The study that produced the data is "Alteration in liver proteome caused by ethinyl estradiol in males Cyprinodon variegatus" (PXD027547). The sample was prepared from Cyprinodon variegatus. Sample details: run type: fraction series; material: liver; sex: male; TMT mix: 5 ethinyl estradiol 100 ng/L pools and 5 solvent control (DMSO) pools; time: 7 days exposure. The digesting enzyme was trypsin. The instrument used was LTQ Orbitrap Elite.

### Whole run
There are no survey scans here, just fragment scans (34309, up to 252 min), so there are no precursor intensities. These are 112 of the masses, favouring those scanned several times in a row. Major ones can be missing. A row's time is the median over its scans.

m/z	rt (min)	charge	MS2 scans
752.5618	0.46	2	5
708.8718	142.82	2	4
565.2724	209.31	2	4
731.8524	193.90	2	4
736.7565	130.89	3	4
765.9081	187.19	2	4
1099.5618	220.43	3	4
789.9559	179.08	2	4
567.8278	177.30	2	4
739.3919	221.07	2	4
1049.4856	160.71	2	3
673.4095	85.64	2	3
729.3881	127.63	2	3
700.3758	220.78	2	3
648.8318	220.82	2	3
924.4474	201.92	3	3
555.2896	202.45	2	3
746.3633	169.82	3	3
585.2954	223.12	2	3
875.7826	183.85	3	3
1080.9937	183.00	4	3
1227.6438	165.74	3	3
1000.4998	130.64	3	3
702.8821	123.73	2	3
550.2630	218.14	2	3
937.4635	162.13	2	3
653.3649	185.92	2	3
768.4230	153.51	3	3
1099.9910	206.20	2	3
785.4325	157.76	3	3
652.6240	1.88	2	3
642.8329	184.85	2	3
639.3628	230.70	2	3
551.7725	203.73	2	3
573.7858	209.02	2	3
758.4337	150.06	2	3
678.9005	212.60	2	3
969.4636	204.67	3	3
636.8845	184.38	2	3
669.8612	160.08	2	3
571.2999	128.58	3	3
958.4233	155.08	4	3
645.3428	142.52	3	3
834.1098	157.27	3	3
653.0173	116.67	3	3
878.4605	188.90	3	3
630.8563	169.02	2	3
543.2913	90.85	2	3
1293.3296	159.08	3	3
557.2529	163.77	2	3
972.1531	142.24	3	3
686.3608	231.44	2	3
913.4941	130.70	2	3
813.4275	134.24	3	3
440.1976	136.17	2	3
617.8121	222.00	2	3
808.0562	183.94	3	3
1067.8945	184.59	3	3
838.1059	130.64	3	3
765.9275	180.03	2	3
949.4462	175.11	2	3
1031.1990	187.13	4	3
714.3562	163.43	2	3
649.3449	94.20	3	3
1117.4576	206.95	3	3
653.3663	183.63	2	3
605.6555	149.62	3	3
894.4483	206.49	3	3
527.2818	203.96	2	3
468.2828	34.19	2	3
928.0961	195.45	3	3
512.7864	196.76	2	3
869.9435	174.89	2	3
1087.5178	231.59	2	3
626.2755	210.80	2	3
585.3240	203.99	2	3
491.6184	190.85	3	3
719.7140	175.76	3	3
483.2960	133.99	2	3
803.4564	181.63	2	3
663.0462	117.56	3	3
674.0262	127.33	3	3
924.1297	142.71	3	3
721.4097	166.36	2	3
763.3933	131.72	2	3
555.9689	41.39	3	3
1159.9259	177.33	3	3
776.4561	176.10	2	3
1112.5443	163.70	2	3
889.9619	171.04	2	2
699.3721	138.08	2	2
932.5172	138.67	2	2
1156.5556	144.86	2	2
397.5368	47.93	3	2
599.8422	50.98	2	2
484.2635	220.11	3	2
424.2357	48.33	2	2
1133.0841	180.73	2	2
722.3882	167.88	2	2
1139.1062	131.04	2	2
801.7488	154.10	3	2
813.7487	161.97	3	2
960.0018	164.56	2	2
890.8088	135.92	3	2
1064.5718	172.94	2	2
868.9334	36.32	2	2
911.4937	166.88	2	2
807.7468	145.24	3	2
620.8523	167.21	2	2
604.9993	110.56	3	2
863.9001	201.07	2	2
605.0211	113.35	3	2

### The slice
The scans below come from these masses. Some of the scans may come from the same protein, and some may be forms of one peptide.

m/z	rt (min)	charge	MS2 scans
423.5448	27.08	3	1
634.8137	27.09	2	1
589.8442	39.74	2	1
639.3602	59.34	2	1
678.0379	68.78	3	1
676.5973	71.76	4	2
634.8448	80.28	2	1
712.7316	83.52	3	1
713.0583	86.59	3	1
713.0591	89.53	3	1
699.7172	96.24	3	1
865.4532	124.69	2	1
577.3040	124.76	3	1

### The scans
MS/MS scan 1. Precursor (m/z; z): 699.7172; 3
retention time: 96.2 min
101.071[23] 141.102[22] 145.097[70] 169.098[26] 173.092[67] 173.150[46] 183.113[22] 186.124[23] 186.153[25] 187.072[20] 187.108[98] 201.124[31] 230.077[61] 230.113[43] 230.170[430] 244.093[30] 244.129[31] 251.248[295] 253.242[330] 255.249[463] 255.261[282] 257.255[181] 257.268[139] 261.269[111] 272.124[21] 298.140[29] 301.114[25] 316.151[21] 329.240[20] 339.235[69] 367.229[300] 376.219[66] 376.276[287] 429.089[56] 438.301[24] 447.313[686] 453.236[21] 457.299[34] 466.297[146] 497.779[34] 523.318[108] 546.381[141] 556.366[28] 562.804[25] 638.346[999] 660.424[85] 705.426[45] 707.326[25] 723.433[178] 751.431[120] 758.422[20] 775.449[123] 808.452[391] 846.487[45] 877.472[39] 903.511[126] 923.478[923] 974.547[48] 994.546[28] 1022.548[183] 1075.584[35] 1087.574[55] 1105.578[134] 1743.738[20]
Peptide call: (tmt)-HVGDLGN(deam)VTAGADNVAK(tmt)
Chance of being right: 0.99
Close rivals: none
From: Superoxide dismutase [Cu-Zn] (A0A3Q2EED7)
Marked peaks: internal-TA-CO = 145.097, internal-TA = 173.092, internal-VT-H2O = 183.113, internal-AD = 187.072, internal-VT = 201.124, internal-DN = 230.077, internal-TAG = 230.113, tag ion = 230.170, internal-GAD = 244.093, internal-VGD = 272.124, internal-N(deam)VT-H2O = 298.140, internal-ADN = 301.114, internal-N(deam)VT = 316.151, a(1) = 339.235, b(1) = 367.229, b(5)(2+) = 376.219, y(1) = 376.276, a(2) = 438.301, y(2) = 447.313, b(7)-H2O(2+) = 453.236, b(2) = 466.297, b(3) = 523.318, y(3) = 546.381, b(4) = 638.346, y(4) = 660.424, a(5) = 723.433, b(5) = 751.431, y(5)-NH3 = 758.422, y(5) = 775.449, b(6) = 808.452, y(6) = 846.487, y(7) = 903.511, b(7) = 923.478, y(8) = 974.547, a(8) = 994.546, b(8) = 1022.548, y(9) = 1075.584, b(9)-H2O = 1105.578

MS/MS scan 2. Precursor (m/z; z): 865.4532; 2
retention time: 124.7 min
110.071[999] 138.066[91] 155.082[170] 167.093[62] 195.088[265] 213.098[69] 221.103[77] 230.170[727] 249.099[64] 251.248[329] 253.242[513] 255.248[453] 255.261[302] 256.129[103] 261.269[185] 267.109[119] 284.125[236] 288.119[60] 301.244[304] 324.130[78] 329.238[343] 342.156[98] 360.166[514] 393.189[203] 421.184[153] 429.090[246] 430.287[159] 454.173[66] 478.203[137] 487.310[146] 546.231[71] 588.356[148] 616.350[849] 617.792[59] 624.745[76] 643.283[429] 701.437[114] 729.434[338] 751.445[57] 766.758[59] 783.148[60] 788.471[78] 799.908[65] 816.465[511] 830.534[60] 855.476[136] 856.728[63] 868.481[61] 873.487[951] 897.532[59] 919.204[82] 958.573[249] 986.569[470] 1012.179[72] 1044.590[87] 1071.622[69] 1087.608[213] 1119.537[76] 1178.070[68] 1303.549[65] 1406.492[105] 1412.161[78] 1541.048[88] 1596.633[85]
Peptide call: (tmt)-VTGEISGLTPGEHGF
Chance of being right: 0.99
Close rivals: none
From: Superoxide dismutase [Cu-Zn] (A0A3Q2EED7)
Marked peaks: imm H = 110.071, internal-PG = 155.082, internal-HG-CO = 167.093, internal-HG = 195.088, tag ion = 230.170, internal-EH-H2O = 249.099, internal-TPG = 256.129, internal-EH = 267.109, internal-PGE = 284.125, internal-TGE = 288.119, a(1) = 301.244, internal-GEH = 324.130, b(1) = 329.238, y(3)-H2O = 342.156, y(3) = 360.166, internal-PGEH = 421.184, b(2) = 430.287, internal-PGEHG = 478.203, b(3) = 487.310, y(5) = 546.231, a(4) = 588.356, b(4) = 616.350, y(6) = 643.283, a(5) = 701.437, b(5) = 729.434, a(6) = 788.471, b(6) = 816.465, b(7)-H2O = 855.476, b(7) = 873.487, a(8) = 958.573, b(8) = 986.569, b(9) = 1087.608

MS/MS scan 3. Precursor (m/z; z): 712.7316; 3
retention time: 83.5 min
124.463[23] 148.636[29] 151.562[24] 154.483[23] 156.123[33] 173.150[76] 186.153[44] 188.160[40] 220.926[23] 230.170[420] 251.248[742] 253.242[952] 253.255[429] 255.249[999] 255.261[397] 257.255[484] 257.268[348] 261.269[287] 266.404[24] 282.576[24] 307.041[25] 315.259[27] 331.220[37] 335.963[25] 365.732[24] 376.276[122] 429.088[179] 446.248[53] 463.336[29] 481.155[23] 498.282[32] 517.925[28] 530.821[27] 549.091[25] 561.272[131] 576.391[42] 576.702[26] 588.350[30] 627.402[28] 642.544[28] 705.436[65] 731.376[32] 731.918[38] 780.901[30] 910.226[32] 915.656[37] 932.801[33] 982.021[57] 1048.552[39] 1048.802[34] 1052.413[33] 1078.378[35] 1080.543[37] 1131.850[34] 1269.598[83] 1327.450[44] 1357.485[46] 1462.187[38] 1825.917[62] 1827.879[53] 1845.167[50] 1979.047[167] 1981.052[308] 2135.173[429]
Peptide call: (tmt)-TDDLGK(tmt)GGNDESLK(tmt)
Chance of being right: 0.90
Close rivals: none
From: Superoxide dismutase [Cu-Zn] (A0A3Q2EED7)
Marked peaks: tag ion = 230.170, b(1) = 331.220, y(1) = 376.276, b(2) = 446.248, b(3) = 561.272, y(3) = 576.391, y(4) = 705.436, b(5) = 731.376, y(10)(2+) = 731.918, b(11)(2+) = 780.901, y(8) = 1048.552

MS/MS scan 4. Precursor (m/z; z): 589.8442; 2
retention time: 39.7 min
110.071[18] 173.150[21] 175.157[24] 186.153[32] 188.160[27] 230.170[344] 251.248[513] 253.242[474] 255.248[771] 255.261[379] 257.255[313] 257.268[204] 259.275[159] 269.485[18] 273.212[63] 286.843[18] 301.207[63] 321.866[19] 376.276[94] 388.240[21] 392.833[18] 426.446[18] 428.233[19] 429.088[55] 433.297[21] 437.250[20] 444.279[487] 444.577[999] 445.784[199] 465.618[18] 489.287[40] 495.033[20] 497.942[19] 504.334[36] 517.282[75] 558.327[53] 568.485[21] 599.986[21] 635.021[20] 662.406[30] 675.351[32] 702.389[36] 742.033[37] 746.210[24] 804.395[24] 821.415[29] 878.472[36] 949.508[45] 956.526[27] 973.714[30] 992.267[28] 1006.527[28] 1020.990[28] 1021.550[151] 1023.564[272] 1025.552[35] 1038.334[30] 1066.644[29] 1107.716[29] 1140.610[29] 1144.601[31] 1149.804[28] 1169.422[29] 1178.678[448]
Peptide call: (tmt)-ASEASQK(tmt)
Chance of being right: 0.50
Close rivals: none
From: Conserved oligomeric Golgi complex subunit 1 (A0A3Q2EB58), if the peptide is right
Marked peaks: tag ion = 230.170, a(1) = 273.212, b(1) = 301.207, y(1) = 376.276, b(2) = 388.240, a(3) = 489.287, y(2) = 504.334, b(3) = 517.282, y(4) = 662.406, b(5) = 675.351, y(6) = 878.472, prec = 1178.678

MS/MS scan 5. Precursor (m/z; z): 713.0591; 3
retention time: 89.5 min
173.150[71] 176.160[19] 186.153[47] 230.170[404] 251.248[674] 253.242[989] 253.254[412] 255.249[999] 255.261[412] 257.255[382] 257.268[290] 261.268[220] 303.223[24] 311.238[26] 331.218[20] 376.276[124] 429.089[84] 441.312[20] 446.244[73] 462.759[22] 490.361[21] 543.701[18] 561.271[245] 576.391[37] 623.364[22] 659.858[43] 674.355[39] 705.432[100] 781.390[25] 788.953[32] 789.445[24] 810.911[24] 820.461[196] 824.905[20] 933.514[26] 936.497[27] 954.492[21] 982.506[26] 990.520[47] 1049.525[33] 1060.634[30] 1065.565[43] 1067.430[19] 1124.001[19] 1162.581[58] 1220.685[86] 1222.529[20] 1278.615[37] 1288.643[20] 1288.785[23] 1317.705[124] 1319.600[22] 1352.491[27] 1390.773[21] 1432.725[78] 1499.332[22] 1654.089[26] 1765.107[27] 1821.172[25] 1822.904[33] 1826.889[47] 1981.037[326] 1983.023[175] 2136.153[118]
Compared with scan 3, the neutral mass is about 0.98 Da heavier. Shared peaks include scan 3's b(1), b(2), b(3), y(1), y(3) and y(4). Moved by the same mass, divided by the ion's charge: scan 3's b(11)(2+) to 781.390, y(8) to 1049.525.
Peptide call: (tmt)-TDDLGK(tmt)GGN(deam)DESLK(tmt)
Chance of being right: 0.98
Close rivals: none
From: Superoxide dismutase [Cu-Zn] (A0A3Q2EED7)
Marked peaks: tag ion = 230.170, a(1) = 303.223, b(1) = 331.218, y(1) = 376.276, b(2) = 446.244, b(3) = 561.271, y(3) = 576.391, b(4) = 674.355, y(4) = 705.432, b(11)(2+) = 781.390, y(11)(2+) = 788.953, y(5) = 820.461, b(12)(2+) = 824.905, y(8) = 1049.525, b(9) = 1317.705, b(10) = 1432.725

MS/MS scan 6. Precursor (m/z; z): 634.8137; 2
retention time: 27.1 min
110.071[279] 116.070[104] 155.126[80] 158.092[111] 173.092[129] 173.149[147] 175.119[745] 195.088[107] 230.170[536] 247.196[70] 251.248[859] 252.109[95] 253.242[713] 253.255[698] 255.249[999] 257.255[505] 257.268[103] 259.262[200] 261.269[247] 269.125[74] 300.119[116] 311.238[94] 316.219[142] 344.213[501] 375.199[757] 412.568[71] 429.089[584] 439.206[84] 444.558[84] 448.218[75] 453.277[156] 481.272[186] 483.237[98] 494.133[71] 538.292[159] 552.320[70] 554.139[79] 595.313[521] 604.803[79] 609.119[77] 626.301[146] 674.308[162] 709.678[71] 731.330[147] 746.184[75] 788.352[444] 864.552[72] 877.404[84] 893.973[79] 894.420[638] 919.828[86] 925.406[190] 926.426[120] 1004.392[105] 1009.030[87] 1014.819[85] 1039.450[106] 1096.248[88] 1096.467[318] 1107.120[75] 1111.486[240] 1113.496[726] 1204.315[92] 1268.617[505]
Peptide call: (tmt)-NHGGPSDAER
Chance of being right: 0.99
Close rivals: none
From: Superoxide dismutase [Cu-Zn] (A0A3Q2EED7)
Marked peaks: imm H = 110.071, y(1)-NH3 = 158.092, y(1) = 175.119, tag ion = 230.170, internal-HGG = 252.109, internal-PSD = 300.119, a(1) = 316.219, b(1) = 344.213, y(3) = 375.199, b(7)-NH3(2+) = 439.206, a(2) = 453.277, b(2) = 481.272, b(8)(2+) = 483.237, b(3) = 538.292, b(4) = 595.313, prec-NH3(2+) = 626.301, y(6) = 674.308, y(7) = 731.330, y(8) = 788.352, b(7)-NH3 = 877.404, b(7) = 894.420, y(9) = 925.406, prec = 1268.617

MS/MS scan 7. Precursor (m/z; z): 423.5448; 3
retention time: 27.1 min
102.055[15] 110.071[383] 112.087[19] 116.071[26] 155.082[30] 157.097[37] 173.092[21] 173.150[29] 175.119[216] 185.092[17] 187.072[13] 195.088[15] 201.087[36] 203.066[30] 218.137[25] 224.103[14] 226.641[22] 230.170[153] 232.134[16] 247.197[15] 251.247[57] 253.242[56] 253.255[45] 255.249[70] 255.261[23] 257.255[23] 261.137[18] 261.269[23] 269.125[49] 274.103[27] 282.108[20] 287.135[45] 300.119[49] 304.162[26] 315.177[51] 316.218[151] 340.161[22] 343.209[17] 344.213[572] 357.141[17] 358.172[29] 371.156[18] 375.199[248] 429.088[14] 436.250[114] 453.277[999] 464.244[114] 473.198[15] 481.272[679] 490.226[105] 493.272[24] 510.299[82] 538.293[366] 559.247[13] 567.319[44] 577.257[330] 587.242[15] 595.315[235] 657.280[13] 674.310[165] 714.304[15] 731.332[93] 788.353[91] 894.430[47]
Same neutral mass as scan 6, in a different charge state and at about the same time. Recurring here: that scan's b(3), b(4), b(7), y(1), y(3), y(6), y(7) and y(8).
Peptide call: (tmt)-NHGGPSDAER
Chance of being right: 0.99
Close rivals: none
From: Superoxide dismutase [Cu-Zn] (A0A3Q2EED7)
Marked peaks: imm E = 102.055, imm H = 110.071, imm R-NH3 = 112.087, internal-GP = 155.082, internal-PS-CO = 157.097, internal-AE-CO = 173.092, y(1) = 175.119, internal-PS = 185.092, internal-DA = 187.072, internal-HG = 195.088, internal-AE = 201.087, internal-SD = 203.066, tag ion = 230.170, b(2)-H2O(2+) = 232.134, b(3)-NH3(2+) = 261.137, internal-SDA = 274.103, internal-PSD-H2O = 282.108, y(2)-NH3 = 287.135, internal-PSD = 300.119, y(2) = 304.162, a(1) = 316.218, b(1) = 344.213, internal-GPSD = 357.141, y(3)-NH3 = 358.172, internal-PSDA = 371.156, y(3) = 375.199, a(2) = 453.277, b(2)-NH3 = 464.244, y(4)-NH3 = 473.198, b(2) = 481.272, y(4) = 490.226, a(3) = 510.299, b(3) = 538.293, y(5)-H2O = 559.247, a(4) = 567.319, y(5) = 577.257, b(4) = 595.315, y(6)-NH3 = 657.280, y(6) = 674.310, y(7)-NH3 = 714.304, y(7) = 731.332, y(8) = 788.353, b(7) = 894.430

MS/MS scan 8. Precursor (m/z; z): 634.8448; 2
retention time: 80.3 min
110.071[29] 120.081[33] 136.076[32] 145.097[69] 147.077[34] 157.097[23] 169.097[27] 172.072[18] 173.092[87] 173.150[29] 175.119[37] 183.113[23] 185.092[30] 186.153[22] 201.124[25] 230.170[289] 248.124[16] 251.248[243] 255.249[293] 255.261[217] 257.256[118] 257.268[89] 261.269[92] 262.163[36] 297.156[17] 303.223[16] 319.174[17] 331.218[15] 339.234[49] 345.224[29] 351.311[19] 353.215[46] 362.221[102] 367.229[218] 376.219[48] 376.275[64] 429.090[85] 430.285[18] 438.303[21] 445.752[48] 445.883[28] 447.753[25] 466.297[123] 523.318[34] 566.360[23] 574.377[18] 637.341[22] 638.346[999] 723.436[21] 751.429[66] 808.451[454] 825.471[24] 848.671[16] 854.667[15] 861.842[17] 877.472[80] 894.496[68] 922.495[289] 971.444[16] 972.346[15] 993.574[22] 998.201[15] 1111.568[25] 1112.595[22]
Compared with scan 1, the neutral mass is about 828.45 Da lighter. The peaks in common include that scan's b(1), b(2), b(3), b(4), b(5), b(5)(2+) and b(6).
Peptide call: (tmt)-HVGDLGNVTAG
Chance of being right: 0.99
Close rivals: none
From: Superoxide dismutase [Cu-Zn] (A0A3Q2EED7)
Marked peaks: imm H = 110.071, internal-TA-CO = 145.097, y(2) = 147.077, internal-VG = 157.097, internal-GN = 172.072, internal-TA = 173.092, internal-VT-H2O = 183.113, internal-VT = 201.124, tag ion = 230.170, y(3) = 248.124, a(1) = 339.234, b(1) = 367.229, b(5)(2+) = 376.219, a(2) = 438.303, b(2) = 466.297, b(3) = 523.318, b(4) = 638.346, a(5) = 723.436, b(5) = 751.429, b(6) = 808.451, a(7) = 894.496, b(7) = 922.495

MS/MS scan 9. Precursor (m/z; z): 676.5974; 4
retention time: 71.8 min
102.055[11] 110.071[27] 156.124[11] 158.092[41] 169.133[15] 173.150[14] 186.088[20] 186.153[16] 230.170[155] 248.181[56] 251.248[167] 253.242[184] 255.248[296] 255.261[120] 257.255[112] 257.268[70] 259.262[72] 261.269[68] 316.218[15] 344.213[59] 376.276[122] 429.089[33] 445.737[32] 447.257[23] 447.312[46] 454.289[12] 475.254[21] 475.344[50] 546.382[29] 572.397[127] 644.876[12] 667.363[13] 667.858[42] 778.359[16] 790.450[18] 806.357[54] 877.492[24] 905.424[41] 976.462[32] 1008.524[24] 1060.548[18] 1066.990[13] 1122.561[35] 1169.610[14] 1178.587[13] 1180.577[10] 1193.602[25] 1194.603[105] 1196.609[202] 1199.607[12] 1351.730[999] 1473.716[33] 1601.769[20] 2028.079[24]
Peptide call: unidentified

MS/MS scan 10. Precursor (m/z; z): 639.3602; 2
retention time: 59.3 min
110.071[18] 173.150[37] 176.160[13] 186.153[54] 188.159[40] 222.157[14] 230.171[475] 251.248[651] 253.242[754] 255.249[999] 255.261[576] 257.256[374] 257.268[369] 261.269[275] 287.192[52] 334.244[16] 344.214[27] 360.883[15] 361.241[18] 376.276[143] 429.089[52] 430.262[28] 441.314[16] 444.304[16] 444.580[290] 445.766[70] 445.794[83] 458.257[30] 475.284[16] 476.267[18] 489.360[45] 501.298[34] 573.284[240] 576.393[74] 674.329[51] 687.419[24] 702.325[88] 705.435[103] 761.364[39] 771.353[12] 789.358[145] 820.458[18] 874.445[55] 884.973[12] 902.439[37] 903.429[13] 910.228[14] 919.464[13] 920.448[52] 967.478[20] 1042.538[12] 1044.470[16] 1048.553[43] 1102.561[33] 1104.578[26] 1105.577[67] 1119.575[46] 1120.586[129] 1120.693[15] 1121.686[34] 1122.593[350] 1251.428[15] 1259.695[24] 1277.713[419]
Against scan 3, the neutral mass is about 858.47 Da lighter. Shared peaks include that scan's y(1), y(3) and y(4).
Peptide call: (tmt)-GGNDESLK(tmt)
Chance of being right: 0.90
Close rivals: none
From: Superoxide dismutase [Cu-Zn] (A0A3Q2EED7)
Marked peaks: tag ion = 230.171, b(1) = 287.192, b(2) = 344.214, y(1) = 376.276, a(3) = 430.262, b(3) = 458.257, y(2) = 489.360, b(4) = 573.284, y(3) = 576.393, a(5) = 674.329, y(4)-H2O = 687.419, b(5) = 702.325, y(4) = 705.435, a(6) = 761.364, b(6)-H2O = 771.353, b(6) = 789.358, y(5) = 820.458, a(7) = 874.445, b(7) = 902.439, prec = 1277.713

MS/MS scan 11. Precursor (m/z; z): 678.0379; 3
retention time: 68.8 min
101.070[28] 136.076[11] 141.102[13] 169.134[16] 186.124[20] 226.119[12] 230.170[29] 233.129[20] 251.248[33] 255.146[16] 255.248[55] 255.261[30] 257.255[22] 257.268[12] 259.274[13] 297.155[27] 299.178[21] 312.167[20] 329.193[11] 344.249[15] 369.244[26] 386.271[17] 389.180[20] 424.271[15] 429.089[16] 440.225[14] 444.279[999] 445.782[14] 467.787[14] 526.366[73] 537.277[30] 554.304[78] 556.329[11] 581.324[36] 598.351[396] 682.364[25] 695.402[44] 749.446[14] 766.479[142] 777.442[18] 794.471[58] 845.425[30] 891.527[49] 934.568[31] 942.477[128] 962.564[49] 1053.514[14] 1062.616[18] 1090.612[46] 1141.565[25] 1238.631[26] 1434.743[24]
Peptide call: (tmt)-RPDPVPAQPYQPQGPR
Chance of being right: 0.99
Close rivals: none
From: LIM domain containing preferred translocation partner in lipoma (A0A3Q2E7Q4)
Marked peaks: imm Q = 101.070, imm Y = 136.076, tag ion = 230.170, y(2)-NH3 = 255.146, internal-PAQ = 297.155, y(3)-NH3 = 312.167, y(3) = 329.193, b(1) = 386.271, internal-QPY = 389.180, y(4)-NH3 = 440.225, y(5)-NH3 = 537.277, y(5) = 554.304, b(3)-NH3 = 581.324, b(3) = 598.351, y(6) = 682.364, b(4) = 695.402, a(5) = 766.479, b(5)-NH3 = 777.442, b(5) = 794.471, y(7) = 845.425, b(6) = 891.527, a(7) = 934.568, y(8) = 942.477, b(7) = 962.564, y(9)-NH3 = 1053.514, b(8) = 1090.612, y(10) = 1141.565, y(11) = 1238.631, y(13) = 1434.743

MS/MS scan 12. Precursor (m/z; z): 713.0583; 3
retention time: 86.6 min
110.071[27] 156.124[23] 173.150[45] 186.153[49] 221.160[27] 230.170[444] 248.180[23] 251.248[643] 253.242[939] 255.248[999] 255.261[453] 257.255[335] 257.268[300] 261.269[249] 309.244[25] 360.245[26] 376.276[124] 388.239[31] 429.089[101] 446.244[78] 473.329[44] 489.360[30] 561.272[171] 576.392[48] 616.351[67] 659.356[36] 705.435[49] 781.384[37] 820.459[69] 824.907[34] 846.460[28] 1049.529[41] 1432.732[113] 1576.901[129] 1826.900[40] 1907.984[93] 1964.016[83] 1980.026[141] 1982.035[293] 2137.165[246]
The same precursor as scan 5, but 3 min earlier. The peaks in common include scan 5's b(10), b(11)(2+), b(12)(2+), y(1), y(3), y(4), y(5) and y(8).
Peptide call: (tmt)-TDDLGK(tmt)GGN(deam)DESLK(tmt)
Chance of being right: 0.85
Close rivals: none
From: Superoxide dismutase [Cu-Zn] (A0A3Q2EED7)
Marked peaks: tag ion = 230.170, y(1) = 376.276, b(2) = 446.244, y(2) = 489.360, b(3) = 561.272, y(3) = 576.392, b(9)(2+) = 659.356, y(4) = 705.435, b(11)(2+) = 781.384, y(5) = 820.459, b(12)(2+) = 824.907, y(12)(2+) = 846.460, y(8) = 1049.529, b(10) = 1432.732, y(11) = 1576.901, prec = 2137.165

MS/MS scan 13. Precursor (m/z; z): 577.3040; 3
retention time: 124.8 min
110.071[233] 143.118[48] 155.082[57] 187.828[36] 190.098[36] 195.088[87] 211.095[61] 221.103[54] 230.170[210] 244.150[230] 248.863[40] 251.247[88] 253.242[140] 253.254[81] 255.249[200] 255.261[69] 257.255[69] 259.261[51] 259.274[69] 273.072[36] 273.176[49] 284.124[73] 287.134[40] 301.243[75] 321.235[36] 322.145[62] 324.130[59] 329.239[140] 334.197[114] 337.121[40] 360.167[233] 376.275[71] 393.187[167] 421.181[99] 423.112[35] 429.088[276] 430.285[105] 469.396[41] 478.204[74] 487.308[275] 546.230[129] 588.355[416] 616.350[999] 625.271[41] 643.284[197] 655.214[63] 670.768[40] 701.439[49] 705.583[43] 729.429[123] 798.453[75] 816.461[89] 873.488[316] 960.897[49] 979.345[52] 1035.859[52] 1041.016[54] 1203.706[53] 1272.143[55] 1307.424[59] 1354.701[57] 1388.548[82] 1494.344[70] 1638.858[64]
The same neutral mass as scan 2, in a different charge state and at about the same time. The peaks in common include that scan's b(3), b(4), b(5), b(6), b(7), y(3), y(5) and y(6).
Peptide call: (tmt)-VTGEISGLTPGEHGF
Chance of being right: 0.99
Close rivals: none
From: Superoxide dismutase [Cu-Zn] (A0A3Q2EED7)
Marked peaks: imm H = 110.071, internal-PG = 155.082, internal-HG = 195.088, tag ion = 230.170, internal-PGE = 284.124, a(1) = 301.243, y(6)(2+) = 322.145, internal-GEH = 324.130, b(1) = 329.239, y(3) = 360.167, internal-PGEH = 421.181, b(2) = 430.285, internal-PGEHG = 478.204, b(3) = 487.308, y(5) = 546.230, a(4) = 588.355, b(4) = 616.350, y(6)-H2O = 625.271, y(6) = 643.284, a(5) = 701.439, b(5) = 729.429, b(6)-H2O = 798.453, b(6) = 816.461, b(7) = 873.488

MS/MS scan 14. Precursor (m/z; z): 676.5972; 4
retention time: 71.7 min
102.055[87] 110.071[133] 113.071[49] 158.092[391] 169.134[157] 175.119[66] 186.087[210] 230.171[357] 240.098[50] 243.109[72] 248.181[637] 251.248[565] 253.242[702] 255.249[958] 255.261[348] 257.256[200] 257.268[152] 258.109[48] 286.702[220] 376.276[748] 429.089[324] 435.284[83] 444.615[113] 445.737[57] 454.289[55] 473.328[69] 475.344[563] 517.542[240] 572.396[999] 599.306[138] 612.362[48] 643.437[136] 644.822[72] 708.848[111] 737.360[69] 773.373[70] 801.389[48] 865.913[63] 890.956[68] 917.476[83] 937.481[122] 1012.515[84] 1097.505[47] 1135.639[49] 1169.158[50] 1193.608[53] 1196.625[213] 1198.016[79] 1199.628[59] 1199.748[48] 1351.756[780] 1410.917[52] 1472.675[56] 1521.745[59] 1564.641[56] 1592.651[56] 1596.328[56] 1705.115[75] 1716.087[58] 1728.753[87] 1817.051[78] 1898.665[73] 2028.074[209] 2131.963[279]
Peptide call: (tmt)-GAGETTGTVH(cam)FEQENESAPVK(tmt)
Chance of being right: 0.40
Close rivals: none
From: Superoxide dismutase [Cu-Zn] (A0A3Q2EED7), if the peptide is right
Marked peaks: imm E = 102.055, imm H = 110.071, tag ion = 230.171, internal-AGE-H2O = 240.098, internal-AGE = 258.109, y(3)(2+) = 286.702, y(1) = 376.276, y(2) = 475.344, y(3) = 572.396, b(10)(2+) = 599.306, y(4) = 643.437, b(12)(2+) = 737.360, b(13)(2+) = 801.389, b(14)(2+) = 865.913, b(18) = 2131.963

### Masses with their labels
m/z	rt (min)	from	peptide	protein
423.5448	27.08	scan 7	(tmt)-NHGGPSDAER	Superoxide dismutase [Cu-Zn] (A0A3Q2EED7)
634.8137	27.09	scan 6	(tmt)-NHGGPSDAER	Superoxide dismutase [Cu-Zn] (A0A3Q2EED7)
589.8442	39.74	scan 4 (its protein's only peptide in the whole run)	(tmt)-ASEASQK(tmt) (only a guess)	Conserved oligomeric Golgi complex subunit 1 (A0A3Q2EB58), if the peptide is right (rests on one peptide)
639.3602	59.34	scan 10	(tmt)-GGNDESLK(tmt)	Superoxide dismutase [Cu-Zn] (A0A3Q2EED7)
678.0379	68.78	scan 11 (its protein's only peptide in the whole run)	(tmt)-RPDPVPAQPYQPQGPR	LIM domain containing preferred translocation partner in lipoma (A0A3Q2E7Q4) (rests on one peptide)
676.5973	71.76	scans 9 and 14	(tmt)-GAGETTGTVH(cam)FEQENESAPVK(tmt) (only a guess)	Superoxide dismutase [Cu-Zn] (A0A3Q2EED7), if the peptide is right
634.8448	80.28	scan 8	(tmt)-HVGDLGNVTAG	Superoxide dismutase [Cu-Zn] (A0A3Q2EED7)
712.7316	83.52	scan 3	(tmt)-TDDLGK(tmt)GGNDESLK(tmt)	Superoxide dismutase [Cu-Zn] (A0A3Q2EED7)
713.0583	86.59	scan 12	(tmt)-TDDLGK(tmt)GGN(deam)DESLK(tmt)	Superoxide dismutase [Cu-Zn] (A0A3Q2EED7)
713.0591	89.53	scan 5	(tmt)-TDDLGK(tmt)GGN(deam)DESLK(tmt)	Superoxide dismutase [Cu-Zn] (A0A3Q2EED7)
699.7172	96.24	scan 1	(tmt)-HVGDLGN(deam)VTAGADNVAK(tmt)	Superoxide dismutase [Cu-Zn] (A0A3Q2EED7)
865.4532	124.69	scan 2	(tmt)-VTGEISGLTPGEHGF	Superoxide dismutase [Cu-Zn] (A0A3Q2EED7)
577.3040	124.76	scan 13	(tmt)-VTGEISGLTPGEHGF	Superoxide dismutase [Cu-Zn] (A0A3Q2EED7)

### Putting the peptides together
- Scans 1, 2, 3, 5, 6, 7, 8, 10, 12 and 13: 6 peptides of Superoxide dismutase [Cu-Zn] (A0A3Q2EED7). These scans cover residues 32-46, 71-97 and 124-137 of its 154 residues. Scan 14 may belong here too.